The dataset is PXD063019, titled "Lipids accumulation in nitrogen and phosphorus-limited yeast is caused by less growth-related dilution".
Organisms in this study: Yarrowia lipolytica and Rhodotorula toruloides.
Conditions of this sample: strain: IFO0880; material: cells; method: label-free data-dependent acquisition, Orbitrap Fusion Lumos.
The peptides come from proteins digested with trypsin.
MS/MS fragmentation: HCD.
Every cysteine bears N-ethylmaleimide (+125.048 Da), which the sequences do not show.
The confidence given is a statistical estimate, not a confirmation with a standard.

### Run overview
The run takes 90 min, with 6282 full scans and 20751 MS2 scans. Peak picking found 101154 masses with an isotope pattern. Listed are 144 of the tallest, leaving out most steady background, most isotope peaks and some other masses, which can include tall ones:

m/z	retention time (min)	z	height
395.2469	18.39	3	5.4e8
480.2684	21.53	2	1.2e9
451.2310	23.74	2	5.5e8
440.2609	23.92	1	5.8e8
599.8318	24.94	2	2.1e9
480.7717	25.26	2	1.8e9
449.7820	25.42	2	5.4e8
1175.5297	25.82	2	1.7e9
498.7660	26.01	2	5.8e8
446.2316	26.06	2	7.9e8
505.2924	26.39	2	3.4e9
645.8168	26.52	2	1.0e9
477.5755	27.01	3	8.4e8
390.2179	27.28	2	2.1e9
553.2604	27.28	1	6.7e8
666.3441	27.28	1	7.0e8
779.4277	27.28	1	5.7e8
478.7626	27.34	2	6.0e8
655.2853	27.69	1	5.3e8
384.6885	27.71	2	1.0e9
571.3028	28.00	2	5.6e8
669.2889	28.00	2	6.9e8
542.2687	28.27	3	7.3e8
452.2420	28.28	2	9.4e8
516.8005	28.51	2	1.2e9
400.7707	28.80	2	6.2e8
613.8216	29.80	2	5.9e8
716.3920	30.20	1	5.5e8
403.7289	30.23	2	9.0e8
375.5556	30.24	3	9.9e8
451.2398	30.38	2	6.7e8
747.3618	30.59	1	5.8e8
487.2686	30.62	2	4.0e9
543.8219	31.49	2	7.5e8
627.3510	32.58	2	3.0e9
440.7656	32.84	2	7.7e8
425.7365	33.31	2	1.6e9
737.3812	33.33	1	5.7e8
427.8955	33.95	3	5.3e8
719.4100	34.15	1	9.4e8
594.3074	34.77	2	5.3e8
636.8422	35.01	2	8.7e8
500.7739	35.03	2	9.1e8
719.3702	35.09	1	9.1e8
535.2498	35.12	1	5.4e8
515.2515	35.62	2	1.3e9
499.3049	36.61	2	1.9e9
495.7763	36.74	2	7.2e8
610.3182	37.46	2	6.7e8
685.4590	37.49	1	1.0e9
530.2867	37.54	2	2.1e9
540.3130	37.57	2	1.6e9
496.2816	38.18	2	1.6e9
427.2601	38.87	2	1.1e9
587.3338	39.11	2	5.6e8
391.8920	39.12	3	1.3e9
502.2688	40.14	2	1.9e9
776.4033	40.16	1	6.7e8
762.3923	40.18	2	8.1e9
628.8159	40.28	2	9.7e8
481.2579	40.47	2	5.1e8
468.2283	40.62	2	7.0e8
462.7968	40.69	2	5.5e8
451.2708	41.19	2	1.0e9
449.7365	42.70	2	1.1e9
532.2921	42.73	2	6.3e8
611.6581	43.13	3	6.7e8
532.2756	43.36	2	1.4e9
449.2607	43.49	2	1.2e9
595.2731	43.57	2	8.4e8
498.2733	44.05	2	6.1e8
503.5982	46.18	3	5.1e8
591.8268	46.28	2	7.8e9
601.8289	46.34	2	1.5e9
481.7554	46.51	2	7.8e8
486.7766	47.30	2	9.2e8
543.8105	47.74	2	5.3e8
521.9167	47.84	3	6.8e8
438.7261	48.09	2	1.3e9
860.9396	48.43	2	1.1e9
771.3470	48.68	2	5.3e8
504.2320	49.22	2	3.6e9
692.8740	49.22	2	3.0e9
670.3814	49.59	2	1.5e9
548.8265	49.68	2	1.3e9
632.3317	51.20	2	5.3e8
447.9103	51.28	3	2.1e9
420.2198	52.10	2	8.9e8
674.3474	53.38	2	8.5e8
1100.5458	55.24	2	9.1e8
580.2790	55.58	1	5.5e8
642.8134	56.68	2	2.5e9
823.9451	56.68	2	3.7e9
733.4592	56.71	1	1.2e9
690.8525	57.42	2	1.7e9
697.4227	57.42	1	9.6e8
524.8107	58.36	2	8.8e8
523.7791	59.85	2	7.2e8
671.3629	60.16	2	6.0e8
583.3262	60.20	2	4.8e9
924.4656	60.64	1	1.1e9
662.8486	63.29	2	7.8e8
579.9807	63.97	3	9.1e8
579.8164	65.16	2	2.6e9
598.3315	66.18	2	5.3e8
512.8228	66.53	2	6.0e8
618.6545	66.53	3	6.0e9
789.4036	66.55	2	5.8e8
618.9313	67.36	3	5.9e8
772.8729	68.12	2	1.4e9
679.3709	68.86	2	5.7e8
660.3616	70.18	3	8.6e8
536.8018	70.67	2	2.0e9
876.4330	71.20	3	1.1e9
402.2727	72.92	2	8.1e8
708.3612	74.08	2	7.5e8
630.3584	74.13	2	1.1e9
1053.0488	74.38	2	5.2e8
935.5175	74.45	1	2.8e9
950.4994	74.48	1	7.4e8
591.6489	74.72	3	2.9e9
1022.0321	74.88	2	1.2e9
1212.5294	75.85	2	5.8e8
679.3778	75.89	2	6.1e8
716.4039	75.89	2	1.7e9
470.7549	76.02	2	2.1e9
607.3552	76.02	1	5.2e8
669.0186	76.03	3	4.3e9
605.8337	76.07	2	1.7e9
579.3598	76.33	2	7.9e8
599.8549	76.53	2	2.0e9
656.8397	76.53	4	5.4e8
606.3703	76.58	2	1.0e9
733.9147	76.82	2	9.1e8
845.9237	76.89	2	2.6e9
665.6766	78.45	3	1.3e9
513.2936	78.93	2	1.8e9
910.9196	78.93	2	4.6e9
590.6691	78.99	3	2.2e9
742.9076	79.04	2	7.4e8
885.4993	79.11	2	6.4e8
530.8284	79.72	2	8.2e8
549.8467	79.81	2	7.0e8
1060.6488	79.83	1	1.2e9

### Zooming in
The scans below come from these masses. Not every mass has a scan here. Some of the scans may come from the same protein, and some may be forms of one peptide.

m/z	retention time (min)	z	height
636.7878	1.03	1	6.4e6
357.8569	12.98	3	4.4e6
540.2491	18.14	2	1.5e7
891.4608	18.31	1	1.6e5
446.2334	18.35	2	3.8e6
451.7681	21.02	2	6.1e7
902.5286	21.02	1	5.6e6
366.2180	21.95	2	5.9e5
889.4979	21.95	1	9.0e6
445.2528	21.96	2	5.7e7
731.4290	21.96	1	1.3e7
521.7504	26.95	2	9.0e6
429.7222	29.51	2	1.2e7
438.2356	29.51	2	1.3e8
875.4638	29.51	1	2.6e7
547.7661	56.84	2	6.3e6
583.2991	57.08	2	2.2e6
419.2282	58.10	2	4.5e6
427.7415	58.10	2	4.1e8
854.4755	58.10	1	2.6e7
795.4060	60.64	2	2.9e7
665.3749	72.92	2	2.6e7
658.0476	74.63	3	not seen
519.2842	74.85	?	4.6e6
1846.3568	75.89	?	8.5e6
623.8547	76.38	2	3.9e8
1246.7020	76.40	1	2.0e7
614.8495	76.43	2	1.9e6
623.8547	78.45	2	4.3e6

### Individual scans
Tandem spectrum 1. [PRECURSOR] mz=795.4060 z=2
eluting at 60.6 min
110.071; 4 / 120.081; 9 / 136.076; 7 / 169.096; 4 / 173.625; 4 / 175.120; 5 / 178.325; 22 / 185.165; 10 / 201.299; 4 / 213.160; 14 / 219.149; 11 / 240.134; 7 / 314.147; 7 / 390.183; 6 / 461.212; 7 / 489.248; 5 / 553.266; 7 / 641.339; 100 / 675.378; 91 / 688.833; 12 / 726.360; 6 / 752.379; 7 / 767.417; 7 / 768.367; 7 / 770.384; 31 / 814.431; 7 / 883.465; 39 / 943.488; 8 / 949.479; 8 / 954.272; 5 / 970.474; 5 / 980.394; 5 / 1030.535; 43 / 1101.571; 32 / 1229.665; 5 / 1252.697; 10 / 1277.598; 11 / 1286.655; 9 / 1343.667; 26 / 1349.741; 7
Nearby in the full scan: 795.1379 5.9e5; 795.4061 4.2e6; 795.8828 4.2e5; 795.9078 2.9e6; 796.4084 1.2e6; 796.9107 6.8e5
Call: VFGGQAFLEPGPTNR
Confidence in the match: high
Protein: RSC complex subunit Rsc9 (AAT19DRAFT_14188, A0A2T0AB17)
Ion assignments:
ion	m/z
Imm-F	120.081
y1	175.120
a2	219.149
internal GGQA	314.147
b5	489.248
y6	641.339
y7	770.384
y8	883.465
b9	949.479
y9	1030.535
y10	1101.571
y12	1286.655
y13	1343.667

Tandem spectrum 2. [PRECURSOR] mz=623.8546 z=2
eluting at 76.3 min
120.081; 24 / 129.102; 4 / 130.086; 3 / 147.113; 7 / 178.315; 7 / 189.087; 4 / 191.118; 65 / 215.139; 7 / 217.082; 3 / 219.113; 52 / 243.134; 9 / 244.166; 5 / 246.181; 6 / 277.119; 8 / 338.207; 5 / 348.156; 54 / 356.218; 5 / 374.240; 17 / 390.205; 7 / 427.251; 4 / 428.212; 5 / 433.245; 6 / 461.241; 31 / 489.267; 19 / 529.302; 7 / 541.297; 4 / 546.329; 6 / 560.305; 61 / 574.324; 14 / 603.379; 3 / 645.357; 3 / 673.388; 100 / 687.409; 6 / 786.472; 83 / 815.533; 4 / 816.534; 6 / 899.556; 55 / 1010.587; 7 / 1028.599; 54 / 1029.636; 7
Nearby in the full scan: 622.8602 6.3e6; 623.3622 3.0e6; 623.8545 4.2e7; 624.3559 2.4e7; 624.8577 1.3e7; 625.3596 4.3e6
Call: AFELLLADGAVK
Confidence in the match: high
Protein: Succinate--CoA ligase [ADP-forming] subunit beta, mitochondrial (FGENESH: predicted gene_8.240, A0A0K3CFM7)
Ion assignments:
ion	m/z
Imm-F	120.081
y1-18	129.102
y1-17	130.086
y1	147.113
a2	191.118
internal EL-28	215.139
b2	219.113
internal EL	243.134
y2	246.181
internal FE	277.119
internal ELL-18	338.207
b3	348.156
internal ELL	356.218
y4	374.240
internal FEL	390.205
a4	433.245
b4	461.241
y5	489.267
a5	546.329
y6	560.305
b5	574.324
y7	673.388
b6	687.409
y8	786.472
y9	899.556
y10-18	1010.587
y10	1028.599

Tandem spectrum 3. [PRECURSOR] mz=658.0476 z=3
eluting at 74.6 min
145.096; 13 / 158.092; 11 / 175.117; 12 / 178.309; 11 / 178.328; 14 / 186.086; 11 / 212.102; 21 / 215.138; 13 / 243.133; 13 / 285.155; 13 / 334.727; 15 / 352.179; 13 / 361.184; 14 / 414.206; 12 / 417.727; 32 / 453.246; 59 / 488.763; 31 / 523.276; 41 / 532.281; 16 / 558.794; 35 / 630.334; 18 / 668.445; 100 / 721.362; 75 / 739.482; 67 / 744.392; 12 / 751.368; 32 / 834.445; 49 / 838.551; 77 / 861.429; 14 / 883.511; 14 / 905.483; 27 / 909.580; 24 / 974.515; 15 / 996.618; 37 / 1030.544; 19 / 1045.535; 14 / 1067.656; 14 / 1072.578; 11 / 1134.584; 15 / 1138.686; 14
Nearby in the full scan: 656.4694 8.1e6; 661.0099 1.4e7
Call: RYATASAIAASAVAPLVLAR
Confidence in the match: fairly high
Protein: 60S ribosomal protein L4 (B0I71DRAFT_133999, A0A1H6PJD4, Yarrowia lipolytica)
Ion assignments:
ion	m/z
y1-17	158.092
y1	175.117
y6^2	334.727
b7-18^2	352.179
b7^2	361.184
b8^2	417.727
b9^2	453.246
b10^2	488.763
b11-18^2	523.276
b11^2	532.281
b12-18^2	558.794
y6	668.445
b7	721.362
y7	739.482
b8	834.445
y8	838.551
b9	905.483
y9	909.580
y10	996.618
b11-18	1045.535
y11	1067.656
b12	1134.584
y12	1138.686

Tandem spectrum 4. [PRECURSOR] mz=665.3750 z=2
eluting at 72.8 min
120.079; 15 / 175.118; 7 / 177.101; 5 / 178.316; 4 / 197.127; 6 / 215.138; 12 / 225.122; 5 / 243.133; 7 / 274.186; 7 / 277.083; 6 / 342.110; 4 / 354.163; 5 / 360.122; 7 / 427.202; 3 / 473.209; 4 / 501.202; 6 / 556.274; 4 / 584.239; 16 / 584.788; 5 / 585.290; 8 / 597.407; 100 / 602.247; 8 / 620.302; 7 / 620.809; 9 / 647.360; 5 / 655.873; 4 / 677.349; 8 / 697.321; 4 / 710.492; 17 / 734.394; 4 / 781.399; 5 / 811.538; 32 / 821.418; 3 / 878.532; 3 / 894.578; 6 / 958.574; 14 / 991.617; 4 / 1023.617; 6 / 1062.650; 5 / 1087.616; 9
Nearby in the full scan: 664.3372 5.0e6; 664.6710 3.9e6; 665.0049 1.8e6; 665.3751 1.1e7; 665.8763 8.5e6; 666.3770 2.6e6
Call: ELEM[+15.9949]TIPLIVR
Confidence in the match: high
Protein: Succinate--CoA ligase [ADP-forming] subunit beta, mitochondrial (FGENESH: predicted gene_8.240, A0A0K3CFM7)
Ion assignments:
ion	m/z
y1	175.118
a2	215.138
b2-18	225.122
b2	243.133
y2	274.186
internal EM[+15.9949]	277.083
b3-18	354.163
b4-18	501.202
y5	597.407
b5-18	602.247
y6	710.492
y7	811.538
y8-64	894.578
y8	958.574
y9-64	1023.617
y9	1087.616

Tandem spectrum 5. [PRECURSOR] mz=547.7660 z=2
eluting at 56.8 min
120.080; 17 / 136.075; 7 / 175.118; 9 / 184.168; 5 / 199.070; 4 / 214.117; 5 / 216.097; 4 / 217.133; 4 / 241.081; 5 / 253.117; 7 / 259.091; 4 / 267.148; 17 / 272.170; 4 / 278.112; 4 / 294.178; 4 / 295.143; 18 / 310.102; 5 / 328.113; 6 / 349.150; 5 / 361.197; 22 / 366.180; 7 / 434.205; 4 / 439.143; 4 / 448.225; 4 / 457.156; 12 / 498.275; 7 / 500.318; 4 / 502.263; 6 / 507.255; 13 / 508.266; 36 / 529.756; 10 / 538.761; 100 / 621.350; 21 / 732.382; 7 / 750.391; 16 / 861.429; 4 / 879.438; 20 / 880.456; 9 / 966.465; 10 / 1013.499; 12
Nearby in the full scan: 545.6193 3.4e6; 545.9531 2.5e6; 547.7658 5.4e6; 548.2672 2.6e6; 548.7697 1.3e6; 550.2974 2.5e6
Call: QSEELFWR
Confidence in the match: high
Protein: Saccharopine dehydrogenase [NAD(+), L-lysine-forming] (RHTO0S_08e01002g, A0A061B1M7)
Ion assignments:
ion	m/z
Imm-F	120.080
y1	175.118
b2-17	199.070
b2	216.097
internal EE-18	241.081
internal EE	259.091
b3-17	328.113
y2	361.197
b4-17	457.156
y3	508.266
precursor-18^2	538.761
y4	621.350
y5-18	732.382
y5	750.391
y6-18	861.429
y6	879.438
y7	966.465

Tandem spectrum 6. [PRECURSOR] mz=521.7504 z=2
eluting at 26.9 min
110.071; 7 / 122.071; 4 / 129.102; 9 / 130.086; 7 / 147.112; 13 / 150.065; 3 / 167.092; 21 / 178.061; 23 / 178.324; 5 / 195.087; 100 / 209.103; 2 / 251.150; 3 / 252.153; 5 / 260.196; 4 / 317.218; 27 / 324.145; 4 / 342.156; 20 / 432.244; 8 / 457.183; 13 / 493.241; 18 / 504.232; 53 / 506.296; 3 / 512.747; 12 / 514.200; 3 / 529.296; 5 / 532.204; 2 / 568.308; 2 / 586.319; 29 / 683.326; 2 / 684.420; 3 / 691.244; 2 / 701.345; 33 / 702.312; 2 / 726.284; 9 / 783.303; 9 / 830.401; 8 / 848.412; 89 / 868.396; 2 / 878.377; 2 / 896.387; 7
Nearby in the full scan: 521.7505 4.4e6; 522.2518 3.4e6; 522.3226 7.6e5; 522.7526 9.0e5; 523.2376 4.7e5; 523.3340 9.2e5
Call: GHFDGPN[+0.9840]GLK
Confidence in the match: high
Protein: Succinate--CoA ligase [ADP-forming] subunit beta, mitochondrial (FGENESH: predicted gene_8.240, A0A0K3CFM7)
Ion assignments:
ion	m/z
Imm-H	110.071
y1-18	129.102
y1-17	130.086
y1	147.112
a2	167.092
b2	195.087
y2	260.196
y3	317.218
b3-18	324.145
b3	342.156
y4	432.244
b4	457.183
y9^2	493.241
precursor-18^2	512.747
b5	514.200
y5	529.296
y6	586.319
y7	701.345
b7	726.284
b8	783.303
y8-18	830.401
y8	848.412
a9	868.396
b9-18	878.377
b9	896.387

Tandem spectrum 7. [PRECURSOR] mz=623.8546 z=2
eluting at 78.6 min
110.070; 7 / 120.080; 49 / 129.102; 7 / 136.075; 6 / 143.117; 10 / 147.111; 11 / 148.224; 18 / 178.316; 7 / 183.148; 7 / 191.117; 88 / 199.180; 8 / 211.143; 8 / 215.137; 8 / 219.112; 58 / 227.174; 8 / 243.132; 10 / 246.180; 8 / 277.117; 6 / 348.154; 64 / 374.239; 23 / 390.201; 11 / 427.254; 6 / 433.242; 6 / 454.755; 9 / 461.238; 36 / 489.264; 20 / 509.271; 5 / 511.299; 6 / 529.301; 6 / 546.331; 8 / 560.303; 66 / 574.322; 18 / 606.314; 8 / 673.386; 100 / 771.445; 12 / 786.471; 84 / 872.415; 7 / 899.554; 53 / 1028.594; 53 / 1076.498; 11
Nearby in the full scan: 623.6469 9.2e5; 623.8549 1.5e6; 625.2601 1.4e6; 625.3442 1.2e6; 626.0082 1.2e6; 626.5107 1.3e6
The same precursor as scan 2, but 2 min later. Recurring here: that scan's y2, y4, y5, y6, y7, y8, y9 and y10.
Call: AFELLLADGAVK
Confidence in the match: high
Protein: Succinate--CoA ligase [ADP-forming] subunit beta, mitochondrial (FGENESH: predicted gene_8.240, A0A0K3CFM7)
Ion assignments:
ion	m/z
Imm-F	120.080
y1-18	129.102
y1	147.111
a2	191.117
internal LL-28	199.180
internal EL-28	215.137
b2	219.112
internal LL	227.174
internal EL	243.132
y2	246.180
internal FE	277.117
b3	348.154
y4	374.239
internal FEL	390.201
a4	433.242
b4	461.238
y5	489.264
a5	546.331
y6	560.303
b5	574.322
y7	673.386
y8	786.471
y9	899.554
y10	1028.594

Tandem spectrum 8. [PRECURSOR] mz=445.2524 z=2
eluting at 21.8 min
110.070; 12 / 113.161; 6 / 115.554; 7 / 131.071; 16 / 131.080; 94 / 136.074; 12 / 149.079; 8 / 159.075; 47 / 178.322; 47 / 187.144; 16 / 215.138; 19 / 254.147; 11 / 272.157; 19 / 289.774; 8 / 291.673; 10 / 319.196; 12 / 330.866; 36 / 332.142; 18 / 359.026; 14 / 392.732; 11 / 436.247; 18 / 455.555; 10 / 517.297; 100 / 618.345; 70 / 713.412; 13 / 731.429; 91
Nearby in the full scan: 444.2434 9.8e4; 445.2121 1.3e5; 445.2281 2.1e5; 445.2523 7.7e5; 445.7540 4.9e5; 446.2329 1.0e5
Call: SALTPTTAK
Confidence in the match: high
Protein: Saccharopine dehydrogenase [NAD(+), L-lysine-forming] (RHTO0S_08e01002g, A0A061B1M7)
Ion assignments:
ion	m/z
a2	131.080
b2	159.075
internal LT-28	187.144
internal LT	215.138
b3-18	254.147
b3	272.157
y3	319.196
y8-18^2	392.732
precursor-18^2	436.247
y5	517.297
y6	618.345
y7-18	713.412
y7	731.429

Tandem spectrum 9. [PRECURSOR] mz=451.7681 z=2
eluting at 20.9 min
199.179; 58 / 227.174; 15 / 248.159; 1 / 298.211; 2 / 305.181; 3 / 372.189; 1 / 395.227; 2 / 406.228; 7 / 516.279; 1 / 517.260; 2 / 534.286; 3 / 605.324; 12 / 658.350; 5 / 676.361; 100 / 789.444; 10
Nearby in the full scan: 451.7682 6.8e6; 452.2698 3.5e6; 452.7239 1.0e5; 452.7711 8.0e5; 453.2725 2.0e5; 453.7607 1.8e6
Call: LIAAQTGTK
Confidence in the match: high
Protein: Ubiquitin-like modifier HUB1 (Rt10032_c01g0401, A0A511KA95)
Ion assignments:
ion	m/z
a2	199.179
b2	227.174
y2	248.159
b3	298.211
y3	305.181
internal AAQT	372.189
y8^2	395.227
y4	406.228
y5-18	516.279
y5-17	517.260
y5	534.286
y6	605.324
y7-18	658.350
y7	676.361
y8	789.444

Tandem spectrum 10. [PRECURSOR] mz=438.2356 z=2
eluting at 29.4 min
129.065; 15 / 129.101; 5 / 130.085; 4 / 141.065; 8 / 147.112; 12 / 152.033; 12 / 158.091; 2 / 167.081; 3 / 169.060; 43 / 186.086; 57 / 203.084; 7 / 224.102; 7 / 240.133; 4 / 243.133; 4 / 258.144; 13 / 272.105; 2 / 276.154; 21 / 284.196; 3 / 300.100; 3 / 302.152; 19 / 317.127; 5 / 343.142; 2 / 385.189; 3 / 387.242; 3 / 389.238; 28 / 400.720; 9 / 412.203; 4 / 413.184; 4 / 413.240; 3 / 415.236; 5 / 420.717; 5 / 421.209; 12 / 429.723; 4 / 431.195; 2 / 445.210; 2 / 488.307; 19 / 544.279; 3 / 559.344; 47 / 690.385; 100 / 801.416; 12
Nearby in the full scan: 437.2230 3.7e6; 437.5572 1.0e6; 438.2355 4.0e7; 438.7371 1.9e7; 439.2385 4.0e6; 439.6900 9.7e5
Call: GQMAVIEK
Confidence in the match: high
Protein: Saccharopine dehydrogenase [NAD(+), L-lysine-forming] (RHTO0S_08e01002g, A0A061B1M7)
Ion assignments:
ion	m/z
y1-18	129.101
y1-17	130.085
y1	147.112
a2	158.091
b2-17	169.060
b2	186.086
internal MA	203.084
internal IE	243.133
y2-18	258.144
y2	276.154
internal AVI	284.196
b3-17	300.100
internal MAV	302.152
b3	317.127
y3	389.238
y7-18^2	400.720
internal AVIE	413.240
internal MAVI	415.236
precursor-17^2	429.723
y4	488.307
y5	559.344
y6	690.385
y7-17	801.416

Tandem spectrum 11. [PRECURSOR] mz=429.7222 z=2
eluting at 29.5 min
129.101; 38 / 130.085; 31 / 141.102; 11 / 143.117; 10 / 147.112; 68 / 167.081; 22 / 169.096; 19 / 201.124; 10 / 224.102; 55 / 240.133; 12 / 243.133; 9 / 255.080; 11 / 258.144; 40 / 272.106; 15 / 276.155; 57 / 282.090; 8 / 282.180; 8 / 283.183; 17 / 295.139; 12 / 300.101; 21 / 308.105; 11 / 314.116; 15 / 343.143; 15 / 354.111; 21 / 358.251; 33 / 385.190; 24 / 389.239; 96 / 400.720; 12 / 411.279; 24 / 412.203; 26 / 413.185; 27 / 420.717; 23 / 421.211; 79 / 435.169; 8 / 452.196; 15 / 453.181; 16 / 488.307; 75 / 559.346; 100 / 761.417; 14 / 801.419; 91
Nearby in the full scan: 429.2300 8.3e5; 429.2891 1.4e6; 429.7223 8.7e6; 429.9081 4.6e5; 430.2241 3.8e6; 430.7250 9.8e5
Compared with scan 10, the neutral mass is about 17.03 Da lighter. Shared peaks include that scan's y1, y2, y3, y4 and y5. Moved by the same mass: that scan's b3 to 300.101.
Call: GQ[-17.0265]MAVIEK
Confidence in the match: medium
Protein: Saccharopine dehydrogenase [NAD(+), L-lysine-forming] (RHTO0S_08e01002g, A0A061B1M7), if the peptide is right
Ion assignments:
ion	m/z
y1-18	129.101
y1-17	130.085
y1	147.112
internal IE	243.133
y2-18	258.144
a3	272.106
y2	276.155
b3-18	282.090
b3	300.101
internal Q[-17.0265]MA	314.116
b4-17	354.111
y3	389.239
internal Q[-17.0265]MAV	413.185
precursor-18^2	420.717
precursor-17^2	421.211
b5-18	452.196
b5-17	453.181
y4	488.307
y5	559.346
y7	801.419

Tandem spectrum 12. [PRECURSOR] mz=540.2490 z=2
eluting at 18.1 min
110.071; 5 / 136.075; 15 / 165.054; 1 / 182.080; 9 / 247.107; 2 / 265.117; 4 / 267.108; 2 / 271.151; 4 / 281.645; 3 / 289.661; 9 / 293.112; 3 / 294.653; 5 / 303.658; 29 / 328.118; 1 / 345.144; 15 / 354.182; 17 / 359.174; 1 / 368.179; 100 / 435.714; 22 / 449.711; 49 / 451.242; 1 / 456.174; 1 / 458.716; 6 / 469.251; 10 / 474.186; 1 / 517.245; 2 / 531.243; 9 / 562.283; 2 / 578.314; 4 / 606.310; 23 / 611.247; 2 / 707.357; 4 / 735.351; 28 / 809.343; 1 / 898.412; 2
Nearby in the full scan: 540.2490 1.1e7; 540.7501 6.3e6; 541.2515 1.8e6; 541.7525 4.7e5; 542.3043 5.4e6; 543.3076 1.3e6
Call: RNPTHEYY
Confidence in the match: high
Protein: Succinate--CoA ligase [ADP-forming] subunit beta, mitochondrial (FGENESH: predicted gene_8.240, A0A0K3CFM7)
Ion assignments:
ion	m/z
Imm-H	110.071
Imm-Y	136.075
y1	182.080
internal EY-28	265.117
internal HE	267.108
b2	271.151
internal EY	293.112
b5-18^2	294.653
b5^2	303.658
y2	345.144
b6-18^2	359.174
b6^2	368.179
b7^2	449.711
b4-18	451.242
y3-18	456.174
b4	469.251
y3	474.186
precursor-18^2	531.243
a5	578.314
b5	606.310
y4	611.247
a6	707.357
b6	735.351
y6	809.343
b7	898.412

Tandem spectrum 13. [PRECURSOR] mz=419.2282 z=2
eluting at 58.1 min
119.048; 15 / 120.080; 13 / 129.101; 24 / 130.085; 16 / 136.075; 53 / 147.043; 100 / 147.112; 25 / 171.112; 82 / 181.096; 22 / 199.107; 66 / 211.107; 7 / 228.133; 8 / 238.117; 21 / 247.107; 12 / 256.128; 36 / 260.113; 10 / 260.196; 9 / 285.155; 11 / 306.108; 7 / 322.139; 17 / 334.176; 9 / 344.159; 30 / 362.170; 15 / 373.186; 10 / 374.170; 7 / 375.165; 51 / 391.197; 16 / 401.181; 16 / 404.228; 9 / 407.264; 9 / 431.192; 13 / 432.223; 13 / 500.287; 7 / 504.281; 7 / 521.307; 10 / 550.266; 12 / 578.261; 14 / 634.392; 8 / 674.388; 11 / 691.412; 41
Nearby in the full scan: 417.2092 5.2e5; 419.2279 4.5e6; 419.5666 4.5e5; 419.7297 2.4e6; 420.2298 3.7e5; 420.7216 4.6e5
Call: no peptide assigned

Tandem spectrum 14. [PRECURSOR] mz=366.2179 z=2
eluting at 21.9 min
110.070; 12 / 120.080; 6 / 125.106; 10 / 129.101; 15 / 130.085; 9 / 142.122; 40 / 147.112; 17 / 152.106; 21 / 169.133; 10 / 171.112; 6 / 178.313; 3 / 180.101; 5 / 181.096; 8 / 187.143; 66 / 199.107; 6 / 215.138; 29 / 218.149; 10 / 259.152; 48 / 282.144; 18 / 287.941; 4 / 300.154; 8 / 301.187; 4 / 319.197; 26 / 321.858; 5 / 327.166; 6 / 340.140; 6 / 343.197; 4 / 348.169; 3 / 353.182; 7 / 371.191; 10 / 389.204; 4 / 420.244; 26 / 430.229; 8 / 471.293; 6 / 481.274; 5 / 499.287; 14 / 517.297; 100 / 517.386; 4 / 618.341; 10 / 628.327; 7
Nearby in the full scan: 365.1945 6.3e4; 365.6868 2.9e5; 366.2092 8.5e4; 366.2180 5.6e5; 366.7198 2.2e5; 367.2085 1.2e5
Relative to scan 8, the neutral mass is about 158.07 Da lighter. The two peak together, so the shorter may have broken off the longer in the ion source. The peaks in common include that scan's y3, y5 and y6.
Call: LTPTTAK
Confidence in the match: high
Protein: Saccharopine dehydrogenase [NAD(+), L-lysine-forming] (RHTO0S_08e01002g, A0A061B1M7)
Ion assignments:
ion	m/z
y1-18	129.101
y1-17	130.085
y1	147.112
internal TP-28	171.112
internal TP-18	181.096
a2	187.143
internal TP	199.107
b2	215.138
y2	218.149
y5^2	259.152
internal TPT-18	282.144
internal TPT	300.154
y3-18	301.187
y3	319.197
internal PTTA	371.191
y4	420.244
y5-18	499.287
y5	517.297
y6	618.341

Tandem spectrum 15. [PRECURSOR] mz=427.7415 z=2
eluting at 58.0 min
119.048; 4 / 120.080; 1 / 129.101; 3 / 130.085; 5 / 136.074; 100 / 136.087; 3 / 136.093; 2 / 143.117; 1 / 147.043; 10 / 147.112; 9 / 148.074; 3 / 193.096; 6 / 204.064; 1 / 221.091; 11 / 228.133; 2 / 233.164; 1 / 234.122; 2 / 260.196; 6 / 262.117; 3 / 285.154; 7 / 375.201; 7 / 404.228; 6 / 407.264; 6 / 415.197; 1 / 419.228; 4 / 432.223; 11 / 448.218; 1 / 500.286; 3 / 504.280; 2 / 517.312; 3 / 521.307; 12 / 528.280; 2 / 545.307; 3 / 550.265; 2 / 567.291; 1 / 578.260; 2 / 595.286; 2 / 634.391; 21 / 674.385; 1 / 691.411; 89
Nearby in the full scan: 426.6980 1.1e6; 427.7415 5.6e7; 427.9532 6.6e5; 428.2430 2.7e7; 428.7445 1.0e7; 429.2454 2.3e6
Call: YGLNFIK
Confidence in the match: high
Protein: Succinate--CoA ligase [ADP-forming] subunit beta, mitochondrial (FGENESH: predicted gene_8.240, A0A0K3CFM7)
Ion assignments:
ion	m/z
Imm-F	120.080
y1-18	129.101
y1-17	130.085
Imm-Y	136.074
y1	147.112
a2	193.096
b2	221.091
internal LN	228.133
internal NF-28	234.122
y2	260.196
internal NF	262.117
internal GLN	285.154
internal LNF	375.201
y3	407.264
precursor-17^2	419.228
internal GLNF	432.223
b4	448.218
y4-17	504.280
y4	521.307
a5	567.291
b5-17	578.260
b5	595.286
y5	634.391
y6-17	674.385
y6	691.411

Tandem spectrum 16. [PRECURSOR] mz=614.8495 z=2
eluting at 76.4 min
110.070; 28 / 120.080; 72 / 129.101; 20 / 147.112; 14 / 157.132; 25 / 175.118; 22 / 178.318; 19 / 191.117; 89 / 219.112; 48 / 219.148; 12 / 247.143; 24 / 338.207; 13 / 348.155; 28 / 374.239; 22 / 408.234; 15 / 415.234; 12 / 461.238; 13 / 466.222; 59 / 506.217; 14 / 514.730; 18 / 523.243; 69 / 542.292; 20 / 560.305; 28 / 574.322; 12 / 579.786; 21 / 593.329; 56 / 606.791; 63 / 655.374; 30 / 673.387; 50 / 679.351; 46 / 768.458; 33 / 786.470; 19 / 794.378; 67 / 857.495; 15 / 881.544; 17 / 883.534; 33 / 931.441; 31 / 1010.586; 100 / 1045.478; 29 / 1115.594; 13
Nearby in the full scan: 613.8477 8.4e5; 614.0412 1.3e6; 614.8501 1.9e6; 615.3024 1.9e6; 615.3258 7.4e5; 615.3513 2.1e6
Compared with scan 2, this peptide measures about 18.01 Da lighter. Recurring here: that scan's b2, b3, b4, b5, y1 and y4. Shifted by that mass: that scan's y6 to 542.292, y7 to 655.374, y8 to 768.458, y9 to 881.544, y10 to 1010.586.
Call: AFELLLAD[-18.0106]GAVK
Confidence in the match: fairly high
Protein: Succinate--CoA ligase [ADP-forming] subunit beta, mitochondrial (FGENESH: predicted gene_8.240, A0A0K3CFM7)
Ion assignments:
ion	m/z
Imm-F	120.080
y1-18	129.101
y1	147.112
a2	191.117
b2	219.112
b3	348.155
y4	374.239
b4	461.238
y6	542.292
b5	574.322
y7	655.374
y8	768.458
y9	881.544
y10	1010.586

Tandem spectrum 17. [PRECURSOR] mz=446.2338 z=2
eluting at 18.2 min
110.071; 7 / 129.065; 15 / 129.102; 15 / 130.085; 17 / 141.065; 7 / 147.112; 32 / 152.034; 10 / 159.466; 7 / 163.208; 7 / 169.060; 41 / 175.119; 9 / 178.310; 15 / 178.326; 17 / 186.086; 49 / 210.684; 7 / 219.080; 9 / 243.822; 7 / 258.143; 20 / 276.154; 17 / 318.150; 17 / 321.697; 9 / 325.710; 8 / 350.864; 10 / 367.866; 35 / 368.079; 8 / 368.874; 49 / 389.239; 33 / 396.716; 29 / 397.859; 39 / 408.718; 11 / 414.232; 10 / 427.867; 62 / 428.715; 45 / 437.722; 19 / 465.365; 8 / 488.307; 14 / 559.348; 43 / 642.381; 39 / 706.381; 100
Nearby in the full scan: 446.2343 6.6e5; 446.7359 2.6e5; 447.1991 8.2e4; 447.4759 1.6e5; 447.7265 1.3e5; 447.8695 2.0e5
Relative to scan 10, this peptide measures about 16.00 Da heavier. The peaks in common include that scan's b2, y1, y2, y3, y4 and y5. Moved by the same mass: that scan's y6 to 706.381.
Call: GQM[+15.9949]AVIEK
Confidence in the match: high
Protein: Saccharopine dehydrogenase [NAD(+), L-lysine-forming] (RHTO0S_08e01002g, A0A061B1M7)
Ion assignments:
ion	m/z
y1-18	129.102
y1-17	130.085
y1	147.112
b2-17	169.060
b2	186.086
internal M[+15.9949]A	219.080
y2-18	258.143
y2	276.154
internal M[+15.9949]AV	318.150
y3	389.239
y7-18^2	408.718
precursor-64^2	414.232
precursor-17^2	437.722
y4	488.307
y5	559.348
y6-64	642.381
y6	706.381

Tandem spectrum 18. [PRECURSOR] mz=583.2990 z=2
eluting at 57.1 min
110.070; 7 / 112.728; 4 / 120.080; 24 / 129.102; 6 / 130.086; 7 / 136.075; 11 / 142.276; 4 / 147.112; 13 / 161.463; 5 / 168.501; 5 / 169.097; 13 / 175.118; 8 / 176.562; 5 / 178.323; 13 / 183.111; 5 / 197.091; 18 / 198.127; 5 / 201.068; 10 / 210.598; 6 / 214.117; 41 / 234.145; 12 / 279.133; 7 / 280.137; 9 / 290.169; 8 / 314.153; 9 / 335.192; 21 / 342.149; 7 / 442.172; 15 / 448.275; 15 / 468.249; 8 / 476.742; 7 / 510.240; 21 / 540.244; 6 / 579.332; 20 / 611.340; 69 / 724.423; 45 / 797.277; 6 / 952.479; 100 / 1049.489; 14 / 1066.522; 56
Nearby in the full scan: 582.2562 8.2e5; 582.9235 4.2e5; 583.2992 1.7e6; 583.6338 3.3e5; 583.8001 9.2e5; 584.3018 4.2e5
Call: VNCIYLTSK
Confidence in the match: high
Protein: Saccharopine dehydrogenase [NAD(+), L-lysine-forming] (RHTO0S_08e01002g, A0A061B1M7)
Ion assignments:
ion	m/z
y1-18	129.102
y1-17	130.086
Imm-Y	136.075
y1	147.112
b2-17	197.091
b2	214.117
y2	234.145
internal CI-28	314.153
y3	335.192
internal CI	342.149
b3	442.172
y4	448.275
y7^2	476.742
y5	611.340
y6	724.423
y7	952.479
y8-17	1049.489
y8	1066.522

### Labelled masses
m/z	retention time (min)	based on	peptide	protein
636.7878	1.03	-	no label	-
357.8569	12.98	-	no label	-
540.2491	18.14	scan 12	RNPTHEYY	Succinate--CoA ligase [ADP-forming] subunit beta, mitochondrial (A0A0K3CFM7)
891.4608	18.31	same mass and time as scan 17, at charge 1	GQM[+15.9949]AVIEK	Saccharopine dehydrogenase [NAD(+), L-lysine-forming] (A0A061B1M7)
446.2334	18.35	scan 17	GQM[+15.9949]AVIEK	Saccharopine dehydrogenase [NAD(+), L-lysine-forming] (A0A061B1M7)
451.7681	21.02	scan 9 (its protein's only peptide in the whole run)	LIAAQTGTK	Ubiquitin-like modifier HUB1 (A0A511KA95) (rests on one peptide)
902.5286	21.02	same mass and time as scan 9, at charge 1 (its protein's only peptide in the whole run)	LIAAQTGTK	Ubiquitin-like modifier HUB1 (A0A511KA95) (rests on one peptide)
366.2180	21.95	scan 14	LTPTTAK	Saccharopine dehydrogenase [NAD(+), L-lysine-forming] (A0A061B1M7)
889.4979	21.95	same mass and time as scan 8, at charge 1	SALTPTTAK	Saccharopine dehydrogenase [NAD(+), L-lysine-forming] (A0A061B1M7)
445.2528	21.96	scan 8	SALTPTTAK	Saccharopine dehydrogenase [NAD(+), L-lysine-forming] (A0A061B1M7)
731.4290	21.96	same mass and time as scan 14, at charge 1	LTPTTAK	Saccharopine dehydrogenase [NAD(+), L-lysine-forming] (A0A061B1M7)
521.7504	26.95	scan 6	GHFDGPN[+0.9840]GLK	Succinate--CoA ligase [ADP-forming] subunit beta, mitochondrial (A0A0K3CFM7)
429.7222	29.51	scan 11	GQ[-17.0265]MAVIEK (uncertain)	Saccharopine dehydrogenase [NAD(+), L-lysine-forming] (A0A061B1M7), if the peptide is right
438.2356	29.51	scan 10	GQMAVIEK	Saccharopine dehydrogenase [NAD(+), L-lysine-forming] (A0A061B1M7)
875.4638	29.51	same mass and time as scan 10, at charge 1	GQMAVIEK	Saccharopine dehydrogenase [NAD(+), L-lysine-forming] (A0A061B1M7)
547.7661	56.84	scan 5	QSEELFWR	Saccharopine dehydrogenase [NAD(+), L-lysine-forming] (A0A061B1M7)
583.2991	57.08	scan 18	VNCIYLTSK	Saccharopine dehydrogenase [NAD(+), L-lysine-forming] (A0A061B1M7)
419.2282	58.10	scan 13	no label	-
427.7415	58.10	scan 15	YGLNFIK	Succinate--CoA ligase [ADP-forming] subunit beta, mitochondrial (A0A0K3CFM7)
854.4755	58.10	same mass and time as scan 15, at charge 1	YGLNFIK	Succinate--CoA ligase [ADP-forming] subunit beta, mitochondrial (A0A0K3CFM7)
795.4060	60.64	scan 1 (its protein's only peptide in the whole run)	VFGGQAFLEPGPTNR	RSC complex subunit Rsc9 (A0A2T0AB17) (rests on one peptide)
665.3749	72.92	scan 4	ELEM[+15.9949]TIPLIVR	Succinate--CoA ligase [ADP-forming] subunit beta, mitochondrial (A0A0K3CFM7)
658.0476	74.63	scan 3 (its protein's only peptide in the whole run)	RYATASAIAASAVAPLVLAR	60S ribosomal protein L4 (A0A1H6PJD4) (rests on one peptide)
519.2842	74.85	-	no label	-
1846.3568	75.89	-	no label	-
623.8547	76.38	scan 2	AFELLLADGAVK	Succinate--CoA ligase [ADP-forming] subunit beta, mitochondrial (A0A0K3CFM7)
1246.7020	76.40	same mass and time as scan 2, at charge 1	AFELLLADGAVK	Succinate--CoA ligase [ADP-forming] subunit beta, mitochondrial (A0A0K3CFM7)
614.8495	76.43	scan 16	AFELLLAD[-18.0106]GAVK	Succinate--CoA ligase [ADP-forming] subunit beta, mitochondrial (A0A0K3CFM7)
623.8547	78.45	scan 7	AFELLLADGAVK	Succinate--CoA ligase [ADP-forming] subunit beta, mitochondrial (A0A0K3CFM7)

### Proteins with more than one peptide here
- Scans 2, 4, 6, 7, 12, 15 and 16: 5 peptides of Succinate--CoA ligase [ADP-forming] subunit beta, mitochondrial (FGENESH: predicted gene_8.240, A0A0K3CFM7). These scans cover residues 82-91, 136-143, 282-288, 335-346 and 372-382 of its 420 residues.
- Scans 5, 8, 10, 14, 17 and 18: 5 peptides of Saccharopine dehydrogenase [NAD(+), L-lysine-forming] (RHTO0S_08e01002g, A0A061B1M7). These scans cover residues 18-26, 184-191, 250-258 and 380-387 of its 398 residues. Scan 11 may belong here too.